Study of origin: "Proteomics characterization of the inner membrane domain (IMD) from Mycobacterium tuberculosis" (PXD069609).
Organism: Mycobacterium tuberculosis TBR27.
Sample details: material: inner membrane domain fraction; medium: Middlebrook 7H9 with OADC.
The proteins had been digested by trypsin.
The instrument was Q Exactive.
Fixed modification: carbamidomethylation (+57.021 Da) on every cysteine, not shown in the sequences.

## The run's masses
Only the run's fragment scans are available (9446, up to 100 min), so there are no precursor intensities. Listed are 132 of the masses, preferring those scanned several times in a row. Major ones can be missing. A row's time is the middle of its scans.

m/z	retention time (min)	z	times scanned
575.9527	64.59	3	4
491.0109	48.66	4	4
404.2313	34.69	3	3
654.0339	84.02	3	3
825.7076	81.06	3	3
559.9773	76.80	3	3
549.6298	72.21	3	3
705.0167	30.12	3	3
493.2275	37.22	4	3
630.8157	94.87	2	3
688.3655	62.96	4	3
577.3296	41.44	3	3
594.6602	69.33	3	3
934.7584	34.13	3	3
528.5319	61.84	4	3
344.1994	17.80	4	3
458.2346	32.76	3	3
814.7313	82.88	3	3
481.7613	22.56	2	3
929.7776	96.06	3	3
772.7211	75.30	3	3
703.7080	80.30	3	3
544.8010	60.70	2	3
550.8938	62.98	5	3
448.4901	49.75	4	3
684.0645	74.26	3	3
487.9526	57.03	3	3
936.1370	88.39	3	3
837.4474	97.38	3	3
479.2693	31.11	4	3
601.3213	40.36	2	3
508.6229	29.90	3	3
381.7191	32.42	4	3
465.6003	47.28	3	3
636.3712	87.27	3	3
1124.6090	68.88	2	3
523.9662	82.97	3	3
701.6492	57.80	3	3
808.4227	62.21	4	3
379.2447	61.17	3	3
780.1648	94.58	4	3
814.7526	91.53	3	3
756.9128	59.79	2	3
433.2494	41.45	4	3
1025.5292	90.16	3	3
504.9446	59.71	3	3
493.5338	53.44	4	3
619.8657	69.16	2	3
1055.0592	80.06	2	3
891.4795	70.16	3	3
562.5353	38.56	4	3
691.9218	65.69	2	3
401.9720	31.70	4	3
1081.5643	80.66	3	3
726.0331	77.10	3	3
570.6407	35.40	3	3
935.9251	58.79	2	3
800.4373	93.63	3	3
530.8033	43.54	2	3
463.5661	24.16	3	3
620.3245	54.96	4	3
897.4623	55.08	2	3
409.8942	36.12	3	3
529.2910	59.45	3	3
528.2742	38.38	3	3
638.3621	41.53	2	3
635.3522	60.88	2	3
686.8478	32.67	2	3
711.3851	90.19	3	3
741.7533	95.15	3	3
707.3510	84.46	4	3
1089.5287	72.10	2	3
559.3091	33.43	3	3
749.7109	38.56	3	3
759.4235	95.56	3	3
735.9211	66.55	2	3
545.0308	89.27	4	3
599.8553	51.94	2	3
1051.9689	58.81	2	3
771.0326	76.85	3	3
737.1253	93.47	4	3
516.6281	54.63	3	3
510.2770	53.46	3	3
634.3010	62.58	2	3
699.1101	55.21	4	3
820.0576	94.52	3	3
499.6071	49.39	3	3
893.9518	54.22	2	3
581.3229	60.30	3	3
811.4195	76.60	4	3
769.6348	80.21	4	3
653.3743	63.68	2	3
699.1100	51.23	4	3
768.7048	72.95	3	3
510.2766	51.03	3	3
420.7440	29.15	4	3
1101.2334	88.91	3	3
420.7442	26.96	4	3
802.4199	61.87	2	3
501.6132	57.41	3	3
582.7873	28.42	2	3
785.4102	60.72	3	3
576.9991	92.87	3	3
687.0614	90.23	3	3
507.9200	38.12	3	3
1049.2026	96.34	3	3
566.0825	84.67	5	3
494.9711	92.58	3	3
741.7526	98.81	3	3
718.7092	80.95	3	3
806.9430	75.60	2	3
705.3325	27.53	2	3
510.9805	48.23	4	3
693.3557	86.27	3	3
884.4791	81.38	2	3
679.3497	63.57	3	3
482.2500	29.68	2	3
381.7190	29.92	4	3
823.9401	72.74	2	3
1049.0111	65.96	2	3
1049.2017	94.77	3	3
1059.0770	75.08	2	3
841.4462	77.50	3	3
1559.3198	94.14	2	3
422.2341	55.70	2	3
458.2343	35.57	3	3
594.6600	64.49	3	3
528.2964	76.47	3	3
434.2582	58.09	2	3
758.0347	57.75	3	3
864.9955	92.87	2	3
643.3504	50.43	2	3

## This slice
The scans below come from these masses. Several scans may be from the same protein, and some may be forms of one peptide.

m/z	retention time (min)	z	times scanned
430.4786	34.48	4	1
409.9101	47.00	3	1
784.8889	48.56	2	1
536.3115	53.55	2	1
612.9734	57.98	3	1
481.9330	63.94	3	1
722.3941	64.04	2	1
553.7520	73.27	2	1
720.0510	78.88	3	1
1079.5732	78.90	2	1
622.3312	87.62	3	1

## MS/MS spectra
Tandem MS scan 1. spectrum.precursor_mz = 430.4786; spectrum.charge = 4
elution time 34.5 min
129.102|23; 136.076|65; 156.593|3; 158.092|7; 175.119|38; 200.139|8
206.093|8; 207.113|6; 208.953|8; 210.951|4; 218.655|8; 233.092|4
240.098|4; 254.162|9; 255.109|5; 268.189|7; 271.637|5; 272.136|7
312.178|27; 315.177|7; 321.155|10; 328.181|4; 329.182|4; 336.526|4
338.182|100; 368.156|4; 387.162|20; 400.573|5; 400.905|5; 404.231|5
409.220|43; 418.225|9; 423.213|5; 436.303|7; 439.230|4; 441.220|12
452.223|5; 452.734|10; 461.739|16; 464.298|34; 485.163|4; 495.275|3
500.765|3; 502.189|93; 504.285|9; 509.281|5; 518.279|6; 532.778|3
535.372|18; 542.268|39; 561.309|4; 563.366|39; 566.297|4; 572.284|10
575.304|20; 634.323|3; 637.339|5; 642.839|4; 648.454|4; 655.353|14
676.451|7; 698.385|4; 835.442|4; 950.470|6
What each peak is: {"y1": 175.119, "y2": 312.178, "y2^2+": 156.593, "y3": 441.220, "y4": 542.268, "y4^2+": 271.637, "y5": 655.353, "y5^2+": 328.181, "b2": 272.136, "b3": 387.162, "b4": 502.189, "b9^2+": 532.778, "y1-NH3": 158.092, "y3-H2O": 423.213, "y5-H2O": 637.339, "b2-NH3": 255.109, "b4-NH3": 485.163, "internal TEH": 368.156, "internal PRPL": 464.298, "internal PRPLV": 563.366, "internal PRPLVL": 676.451}
Candidate sequences:
1) DRDDPRPLVLTEHR (very strong)
Source protein: Probable helicase HelY (helY, P9WMR1)
Likely interfering peptide: AKEQQLHSLNYAYR (4+, m/z 430.97): b2 200.139, b3 329.182, y2 338.182, y3 409.220, y4 572.284, b6 698.385, b7 835.442

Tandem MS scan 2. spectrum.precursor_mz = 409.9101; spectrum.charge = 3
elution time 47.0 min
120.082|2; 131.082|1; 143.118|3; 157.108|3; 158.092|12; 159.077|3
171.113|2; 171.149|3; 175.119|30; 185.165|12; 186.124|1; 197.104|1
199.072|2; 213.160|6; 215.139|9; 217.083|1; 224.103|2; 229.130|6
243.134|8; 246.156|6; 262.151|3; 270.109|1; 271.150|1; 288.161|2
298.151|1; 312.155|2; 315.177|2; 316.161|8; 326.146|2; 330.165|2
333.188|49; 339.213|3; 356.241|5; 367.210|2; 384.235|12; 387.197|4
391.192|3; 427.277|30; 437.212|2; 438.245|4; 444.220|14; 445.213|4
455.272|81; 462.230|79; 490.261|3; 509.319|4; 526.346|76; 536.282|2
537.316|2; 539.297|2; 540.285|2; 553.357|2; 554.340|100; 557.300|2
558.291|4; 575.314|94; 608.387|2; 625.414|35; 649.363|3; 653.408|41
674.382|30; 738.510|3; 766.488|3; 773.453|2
What each peak is: {"y1": 175.119, "y2": 246.156, "y3": 333.188, "y4": 462.230, "y5": 575.314, "y5^2+": 288.161, "y6": 674.382, "y7": 773.453, "b3": 271.150, "b4": 384.235, "b5": 455.272, "b6": 554.340, "b7": 653.408, "b8": 766.488, "y1-H2O": 157.108, "y1-NH3": 158.092, "y2-NH3": 229.130, "y3-H2O": 315.177, "y3-NH3": 316.161, "y4-H2O": 444.220, "y5-H2O": 557.300, "y5-NH3": 558.291, "b2-NH3": 197.104, "b4-NH3": 367.210, "b5-NH3": 438.245, "b6-NH3": 537.316, "a4": 356.241, "a5": 427.277, "a6": 526.346, "a7": 625.414, "internal SA-CO": 131.082, "internal GL-CO": 143.118, "internal SA": 159.077, "internal GL": 171.113, "internal VL-CO": 185.165, "internal ES-H2O": 199.072, "internal VL": 213.160, "internal LE-CO": 215.139, "internal ES": 217.083, "internal LE": 243.134, "internal LES-H2O": 312.155, "internal LES": 330.165}
Candidate sequences:
1) RGGLAVVLESAR (very strong)
Source protein: Probable helicase HelY (helY, P9WMR1)

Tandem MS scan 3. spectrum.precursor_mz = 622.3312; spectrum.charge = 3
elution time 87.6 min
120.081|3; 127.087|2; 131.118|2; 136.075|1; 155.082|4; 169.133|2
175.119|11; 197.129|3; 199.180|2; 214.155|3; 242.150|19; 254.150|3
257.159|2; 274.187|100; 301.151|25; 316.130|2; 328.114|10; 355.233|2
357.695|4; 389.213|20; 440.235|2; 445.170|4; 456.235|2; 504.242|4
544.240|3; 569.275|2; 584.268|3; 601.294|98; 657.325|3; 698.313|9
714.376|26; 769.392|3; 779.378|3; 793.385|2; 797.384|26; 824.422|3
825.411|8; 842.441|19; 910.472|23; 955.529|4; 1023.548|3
What each peak is: {"y1": 175.119, "y2": 274.187, "y3": 389.213, "y4": 504.242, "y5": 601.294, "y5^2+": 301.151, "y6": 714.376, "y6^2+": 357.695, "y7": 842.441, "y8": 955.529, "b2": 155.082, "b3": 254.150, "b4": 440.235, "b5": 569.275, "b6": 698.313, "b7": 797.384, "b8": 910.472, "b9": 1023.548, "y2-NH3": 257.159, "y5-NH3": 584.268, "y7-H2O": 824.422, "y7-NH3": 825.411, "b7-H2O": 779.378, "a2": 127.087, "a7": 769.392, "internal PV-CO": 169.133, "internal PV": 197.129, "internal LQ-CO": 214.155, "internal LQ": 242.150, "internal WE": 316.130, "internal PDD": 328.114, "internal ILQ": 355.233, "internal WEE": 445.170, "internal VWEE": 544.240}
Candidate sequences:
1) GPVWEEVILQLPDDVR (very strong)
Source protein: Probable helicase HelY (helY, P9WMR1)

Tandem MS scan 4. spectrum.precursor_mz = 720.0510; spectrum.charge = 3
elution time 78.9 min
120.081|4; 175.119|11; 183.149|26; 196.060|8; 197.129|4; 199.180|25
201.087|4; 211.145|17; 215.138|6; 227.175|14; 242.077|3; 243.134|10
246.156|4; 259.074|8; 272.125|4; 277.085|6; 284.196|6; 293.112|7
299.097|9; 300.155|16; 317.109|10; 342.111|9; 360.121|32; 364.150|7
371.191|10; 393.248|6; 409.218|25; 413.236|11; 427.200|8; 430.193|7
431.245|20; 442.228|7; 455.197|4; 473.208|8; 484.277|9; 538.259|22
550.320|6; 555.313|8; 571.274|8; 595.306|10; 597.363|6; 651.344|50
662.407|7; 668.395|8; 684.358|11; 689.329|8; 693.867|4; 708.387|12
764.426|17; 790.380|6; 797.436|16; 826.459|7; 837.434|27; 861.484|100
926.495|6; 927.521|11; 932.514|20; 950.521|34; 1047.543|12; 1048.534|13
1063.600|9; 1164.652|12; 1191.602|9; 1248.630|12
What each peak is: {"y1": 175.119, "y2": 246.156, "y3": 409.218, "y4": 538.259, "y5": 651.344, "y6": 764.426, "y7": 861.484, "y7^2+": 431.245, "y8": 932.514, "y9": 1047.543, "y11": 1191.602, "y12": 1248.630, "b2": 227.175, "b3": 284.196, "b4": 413.236, "b6": 597.363, "b7": 668.395, "b8": 797.436, "a2": 199.180, "internal PI-CO": 183.149, "internal AE": 201.087, "internal PI": 211.145, "internal EI-CO": 215.138, "internal EI": 243.134, "internal AAE": 272.125, "internal EY": 293.112, "internal LGE": 300.155, "internal GGSD": 317.109, "internal EYA": 364.150, "internal GEIA": 371.191, "y9 isotope": 1048.534}
Candidate sequences:
1) ILGEIAAELGGSDAPILEYAR (very strong)
Source protein: Probable helicase HelY (helY, P9WMR1)

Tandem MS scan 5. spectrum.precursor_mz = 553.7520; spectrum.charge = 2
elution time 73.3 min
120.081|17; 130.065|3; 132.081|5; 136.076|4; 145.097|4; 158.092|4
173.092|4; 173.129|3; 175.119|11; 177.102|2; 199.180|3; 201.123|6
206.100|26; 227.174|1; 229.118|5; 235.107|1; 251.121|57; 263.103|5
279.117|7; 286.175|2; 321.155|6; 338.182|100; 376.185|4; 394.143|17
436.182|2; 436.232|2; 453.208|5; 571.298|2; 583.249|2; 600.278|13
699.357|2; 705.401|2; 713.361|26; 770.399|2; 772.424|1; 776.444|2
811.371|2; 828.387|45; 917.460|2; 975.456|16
What each peak is: {"y1": 175.119, "y2": 338.182, "y3": 453.208, "y4": 600.278, "y5": 713.361, "y6": 828.387, "y7": 975.456, "b2": 279.117, "b3": 394.143, "y1-NH3": 158.092, "y2-NH3": 321.155, "y3-NH3": 436.182, "y4-NH3": 583.249, "a2": 251.121, "internal DL-CO": 201.123, "internal DL": 229.118, "internal FD-CO": 235.107, "internal FD": 263.103, "internal FDL": 376.185, "immonium F": 120.081, "immonium Y": 136.076}
Candidate sequences:
1) MFDLFDYR (very strong)
Source protein: Probable helicase HelY (helY, P9WMR1)

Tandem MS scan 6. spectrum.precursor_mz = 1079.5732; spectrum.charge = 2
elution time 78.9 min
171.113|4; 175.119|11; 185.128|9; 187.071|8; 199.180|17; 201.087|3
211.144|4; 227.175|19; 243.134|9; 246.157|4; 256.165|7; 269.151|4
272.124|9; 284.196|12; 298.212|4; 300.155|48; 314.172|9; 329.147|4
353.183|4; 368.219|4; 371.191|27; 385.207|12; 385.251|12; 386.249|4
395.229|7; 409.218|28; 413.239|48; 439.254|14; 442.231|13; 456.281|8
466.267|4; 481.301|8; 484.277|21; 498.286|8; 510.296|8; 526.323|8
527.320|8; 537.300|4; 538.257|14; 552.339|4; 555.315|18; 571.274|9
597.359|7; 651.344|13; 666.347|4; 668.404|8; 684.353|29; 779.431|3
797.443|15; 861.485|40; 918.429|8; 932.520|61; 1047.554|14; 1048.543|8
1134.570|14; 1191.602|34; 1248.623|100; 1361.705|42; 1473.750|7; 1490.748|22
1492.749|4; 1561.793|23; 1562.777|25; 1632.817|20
Same neutral mass as scan 4, in a different charge state and at about the same time. Shared peaks include scan 4's y3, y4, y5, y7, y8, y9, y11 and y12.
What each peak is: {"y1": 175.119, "y2": 246.157, "y3": 409.218, "y4": 538.257, "y5": 651.344, "y7": 861.485, "y8": 932.520, "y9": 1047.554, "y10": 1134.570, "y11": 1191.602, "y12": 1248.623, "y13": 1361.705, "y14": 1490.748, "y15": 1561.793, "y16": 1632.817, "b2": 227.175, "b3": 284.196, "b4": 413.239, "b5": 526.323, "b6": 597.359, "b7": 668.404, "b8": 797.443, "b4-H2O": 395.229, "b8-H2O": 779.431, "a2": 199.180, "a4": 385.251, "internal LG": 171.113, "internal IA": 185.128, "internal GE": 187.071, "internal AE": 201.087, "internal PI": 211.144, "internal EI": 243.134, "internal IAA": 256.165, "internal AAE": 272.124, "internal LGE": 300.155, "internal EIA": 314.172, "internal GEIA": 371.191, "internal EIAA": 385.207, "a4 isotope": 386.249, "y9 isotope": 1048.543, "y15 isotope": 1562.777}
Candidate sequences:
1) ILGEIAAELGGSDAPILEYAR (very strong)
Source protein: Probable helicase HelY (helY, P9WMR1)

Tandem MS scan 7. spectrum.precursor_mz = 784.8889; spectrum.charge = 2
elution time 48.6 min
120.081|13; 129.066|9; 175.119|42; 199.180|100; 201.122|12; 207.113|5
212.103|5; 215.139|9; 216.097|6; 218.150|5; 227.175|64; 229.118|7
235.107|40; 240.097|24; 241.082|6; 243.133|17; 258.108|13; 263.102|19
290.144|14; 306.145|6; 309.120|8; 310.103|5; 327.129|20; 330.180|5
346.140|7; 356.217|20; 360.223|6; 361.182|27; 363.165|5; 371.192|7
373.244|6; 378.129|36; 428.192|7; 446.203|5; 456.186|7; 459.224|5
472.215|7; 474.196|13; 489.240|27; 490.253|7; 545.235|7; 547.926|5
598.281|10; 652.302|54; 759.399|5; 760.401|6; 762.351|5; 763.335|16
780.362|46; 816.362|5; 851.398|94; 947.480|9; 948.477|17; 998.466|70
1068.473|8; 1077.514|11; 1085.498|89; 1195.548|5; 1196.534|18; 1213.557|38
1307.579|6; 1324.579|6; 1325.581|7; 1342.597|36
What each peak is: {"y1": 175.119, "y2": 290.144, "y3": 361.182, "y4": 489.240, "y5": 652.302, "y6": 780.362, "y7": 851.398, "y8": 998.466, "y9": 1085.498, "y10": 1213.557, "y11": 1342.597, "b2": 227.175, "b3": 356.217, "y4-NH3": 472.215, "y6-H2O": 762.351, "y6-NH3": 763.335, "y9-NH3": 1068.473, "y10-H2O": 1195.548, "y10-NH3": 1196.534, "y10-H2O^2+": 598.281, "y11-H2O": 1324.579, "y11-NH3": 1325.581, "a2": 199.180, "internal SF-CO": 207.113, "internal LE-CO": 215.139, "internal QS": 216.097, "internal SF": 235.107, "internal EQ-H2O": 240.097, "internal LE": 243.133, "internal EQ": 258.108, "internal SFA": 306.145, "internal QSF": 363.165, "internal LEQ": 371.192, "immonium F": 120.081}
Candidate sequences:
1) LLEQSFAQYQADR (very strong)
Source protein: Probable helicase HelY (helY, P9WMR1)

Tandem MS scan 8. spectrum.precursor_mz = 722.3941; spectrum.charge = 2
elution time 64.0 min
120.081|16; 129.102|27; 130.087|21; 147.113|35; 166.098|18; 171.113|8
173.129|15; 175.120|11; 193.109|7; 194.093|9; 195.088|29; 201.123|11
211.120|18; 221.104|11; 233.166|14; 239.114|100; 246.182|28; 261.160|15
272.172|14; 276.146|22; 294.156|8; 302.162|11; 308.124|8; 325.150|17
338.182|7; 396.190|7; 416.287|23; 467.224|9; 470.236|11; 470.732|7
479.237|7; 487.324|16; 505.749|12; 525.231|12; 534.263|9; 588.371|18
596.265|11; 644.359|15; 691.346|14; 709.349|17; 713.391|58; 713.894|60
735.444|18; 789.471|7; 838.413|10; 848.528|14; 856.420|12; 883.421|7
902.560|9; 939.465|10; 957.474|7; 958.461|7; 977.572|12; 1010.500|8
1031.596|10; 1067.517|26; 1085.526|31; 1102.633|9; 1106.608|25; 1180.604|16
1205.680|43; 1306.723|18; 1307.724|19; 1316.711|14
What each peak is: {"y1": 147.113, "y2": 246.182, "y4": 416.287, "y5": 487.324, "y6": 588.371, "y7": 735.444, "y8": 848.528, "y9": 977.572, "y10": 1106.608, "y11": 1205.680, "y12": 1306.723, "b2": 239.114, "b3": 338.182, "b4": 467.224, "b5": 596.265, "b6": 709.349, "b7": 856.420, "b8": 957.474, "b8^2+": 479.237, "b10": 1085.526, "y1-H2O": 129.102, "y1-NH3": 130.087, "b2-H2O": 221.104, "b6-H2O": 691.346, "b7-H2O": 838.413, "b8-H2O": 939.465, "b8-H2O^2+": 470.236, "b9-H2O": 1010.500, "b9-H2O^2+": 505.749, "b10-H2O": 1067.517, "b10-H2O^2+": 534.263, "b11-H2O": 1180.604, "a2": 211.120, "p-H2O^2+": 713.391, "internal GL": 171.113, "internal TV-CO": 173.129, "internal TV": 201.123, "internal LF-CO": 233.166, "internal LF": 261.160, "immonium F": 120.081, "b8-H2O^2+ isotope": 470.732, "p-H2O^2+ isotope": 713.894, "y12 isotope": 1307.724}
Candidate sequences:
1) HTVEELFTAGLVK (very strong)
Source protein: Probable helicase HelY (helY, P9WMR1)

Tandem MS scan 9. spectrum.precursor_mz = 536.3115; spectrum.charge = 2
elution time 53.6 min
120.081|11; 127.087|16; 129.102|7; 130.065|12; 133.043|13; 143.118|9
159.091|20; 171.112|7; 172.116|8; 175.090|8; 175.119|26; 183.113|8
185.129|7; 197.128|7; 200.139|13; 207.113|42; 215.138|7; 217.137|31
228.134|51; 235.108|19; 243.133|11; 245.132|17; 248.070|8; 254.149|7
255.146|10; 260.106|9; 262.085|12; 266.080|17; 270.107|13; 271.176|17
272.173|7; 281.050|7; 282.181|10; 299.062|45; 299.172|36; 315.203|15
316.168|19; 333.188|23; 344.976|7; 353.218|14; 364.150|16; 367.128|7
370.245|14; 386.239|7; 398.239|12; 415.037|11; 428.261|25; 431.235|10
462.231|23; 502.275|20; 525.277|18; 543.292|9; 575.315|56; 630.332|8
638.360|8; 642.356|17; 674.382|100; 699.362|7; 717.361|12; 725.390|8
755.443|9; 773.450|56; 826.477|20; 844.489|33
Compared with scan 2, this peptide measures about 156.10 Da lighter. Shared peaks include that scan's y1, y3, y4, y5, y6 and y7. Shifted by that mass: that scan's b4 to 228.134 (b3 here), b5 to 299.172 (b4 here), b6 to 398.239 (b5 here).
What each peak is: {"y1": 175.119, "y3": 333.188, "y4": 462.231, "y5": 575.315, "y6": 674.382, "y7": 773.450, "y8": 844.489, "b3": 228.134, "b4": 299.172, "b5": 398.239, "y7-H2O": 755.443, "a3": 200.139, "a4": 271.176, "a5": 370.245, "internal GL-CO": 143.118, "internal GL": 171.112, "internal LA": 185.129, "internal LE-CO": 215.138, "internal LE": 243.133}
Candidate sequences:
1) GGLAVVLESAR (very strong)
Source protein: Probable helicase HelY (helY, P9WMR1)

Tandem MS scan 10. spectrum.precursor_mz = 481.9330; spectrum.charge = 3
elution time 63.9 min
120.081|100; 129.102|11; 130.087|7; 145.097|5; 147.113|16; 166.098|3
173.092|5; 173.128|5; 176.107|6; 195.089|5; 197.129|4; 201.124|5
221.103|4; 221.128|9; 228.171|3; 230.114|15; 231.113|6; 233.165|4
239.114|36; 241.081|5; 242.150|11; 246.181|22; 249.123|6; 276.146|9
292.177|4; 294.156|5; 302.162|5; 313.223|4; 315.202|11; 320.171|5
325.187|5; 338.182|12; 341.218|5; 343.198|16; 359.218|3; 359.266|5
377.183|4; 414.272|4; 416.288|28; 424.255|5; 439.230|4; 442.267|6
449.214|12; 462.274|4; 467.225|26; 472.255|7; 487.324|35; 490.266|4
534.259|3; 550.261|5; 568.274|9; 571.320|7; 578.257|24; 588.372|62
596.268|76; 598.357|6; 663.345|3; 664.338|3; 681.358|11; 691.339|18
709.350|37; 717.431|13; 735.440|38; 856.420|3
Same neutral mass as scan 8, at another charge and at about the same time. Recurring here: scan 8's b6, b7, y1, y2, y4, y5, y6 and y7.
What each peak is: {"y1": 147.113, "y2": 246.181, "y3": 359.266, "y4": 416.288, "y5": 487.324, "y6": 588.372, "y7": 735.440, "b2": 239.114, "b3": 338.182, "b4": 467.225, "b5": 596.268, "b6": 709.350, "b7": 856.420, "y1-H2O": 129.102, "y1-NH3": 130.087, "y2-H2O": 228.171, "y7-H2O": 717.431, "y7-H2O^2+": 359.218, "b2-H2O": 221.103, "b3-H2O": 320.171, "b4-H2O": 449.214, "b5-H2O": 578.257, "b6-H2O": 691.339, "b10-H2O^2+": 534.259, "a4": 439.230, "a5": 568.274, "a6": 681.358, "internal TA-CO": 145.097, "internal TA": 173.092, "internal TV-CO": 173.128, "internal TV": 201.124, "internal FT-CO": 221.128, "internal TAG": 230.114, "internal FT-H2O": 231.113, "internal AGL": 242.150, "internal FT": 249.123, "internal AGLV": 341.218, "internal TAGL": 343.198, "internal FTAG": 377.183, "immonium F": 120.081}
Candidate sequences:
1) HTVEELFTAGLVK (very strong)
Source protein: Probable helicase HelY (helY, P9WMR1)

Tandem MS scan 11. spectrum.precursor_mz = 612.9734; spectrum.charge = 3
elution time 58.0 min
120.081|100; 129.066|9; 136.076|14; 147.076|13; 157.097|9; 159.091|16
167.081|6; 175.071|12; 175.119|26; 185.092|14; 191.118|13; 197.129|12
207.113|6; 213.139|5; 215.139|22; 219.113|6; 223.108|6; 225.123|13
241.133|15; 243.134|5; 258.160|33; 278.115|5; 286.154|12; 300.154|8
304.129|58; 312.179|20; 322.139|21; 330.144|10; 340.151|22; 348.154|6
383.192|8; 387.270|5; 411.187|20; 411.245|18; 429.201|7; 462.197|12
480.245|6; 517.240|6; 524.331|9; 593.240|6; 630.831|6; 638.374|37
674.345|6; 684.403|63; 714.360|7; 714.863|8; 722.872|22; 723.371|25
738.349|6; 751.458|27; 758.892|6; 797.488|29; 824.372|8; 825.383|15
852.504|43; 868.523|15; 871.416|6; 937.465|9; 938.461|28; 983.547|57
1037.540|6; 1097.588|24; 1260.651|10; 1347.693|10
What each peak is: {"y1": 175.119, "y2": 312.179, "y3": 411.245, "y4": 524.331, "y5": 638.374, "y6": 751.458, "y7": 852.504, "y8": 983.547, "y9": 1097.588, "y10": 1260.651, "y10^2+": 630.831, "y11": 1347.693, "y11^2+": 674.345, "y12^2+": 722.872, "b2": 175.071, "b3": 322.139, "y12-NH3^2+": 714.360, "b3-H2O": 304.129, "a2": 147.076, "internal PS-CO": 157.097, "internal PS-H2O": 167.081, "internal PS": 185.092, "internal FA-CO": 191.118, "internal TI-H2O": 197.129, "internal TI": 215.139, "internal FA": 219.113, "internal YN": 278.115, "internal PSY-H2O": 330.144, "internal PSY": 348.154, "internal PSYN": 462.197, "internal PSYNM": 593.240, "immonium F": 120.081, "immonium Y": 136.076, "y12-NH3^2+ isotope": 714.863, "y12^2+ isotope": 723.371}
Candidate sequences:
1) SSFAPSYNMTINLVHR (very strong)
Source protein: Probable helicase HelY (helY, P9WMR1)
Likely interfering peptide: ELDALAPELVR (2+, m/z 613.34): b2 243.134, y3 387.270, b4 429.201, y6 684.403, y7 797.488, y8 868.523

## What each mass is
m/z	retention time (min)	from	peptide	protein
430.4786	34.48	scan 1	DRDDPRPLVLTEHR	helY
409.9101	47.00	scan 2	RGGLAVVLESAR	helY
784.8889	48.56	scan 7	LLEQSFAQYQADR	helY
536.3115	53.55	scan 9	GGLAVVLESAR	helY
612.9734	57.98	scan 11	SSFAPSYNMTINLVHR	helY
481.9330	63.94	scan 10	HTVEELFTAGLVK	helY
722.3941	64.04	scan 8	HTVEELFTAGLVK	helY
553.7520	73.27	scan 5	MFDLFDYR	helY
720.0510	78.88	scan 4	ILGEIAAELGGSDAPILEYAR	helY
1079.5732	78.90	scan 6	ILGEIAAELGGSDAPILEYAR	helY
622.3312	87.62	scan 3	GPVWEEVILQLPDDVR	helY

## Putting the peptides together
- Scans 1, 2, 3, 4, 5, 6, 7, 8, 9, 10 and 11: 9 peptides of Probable helicase HelY (helY, P9WMR1). These scans cover residues 143-158, 205-212, 353-365, 449-464, 473-485, 500-520 and 564-589 of its 906 residues.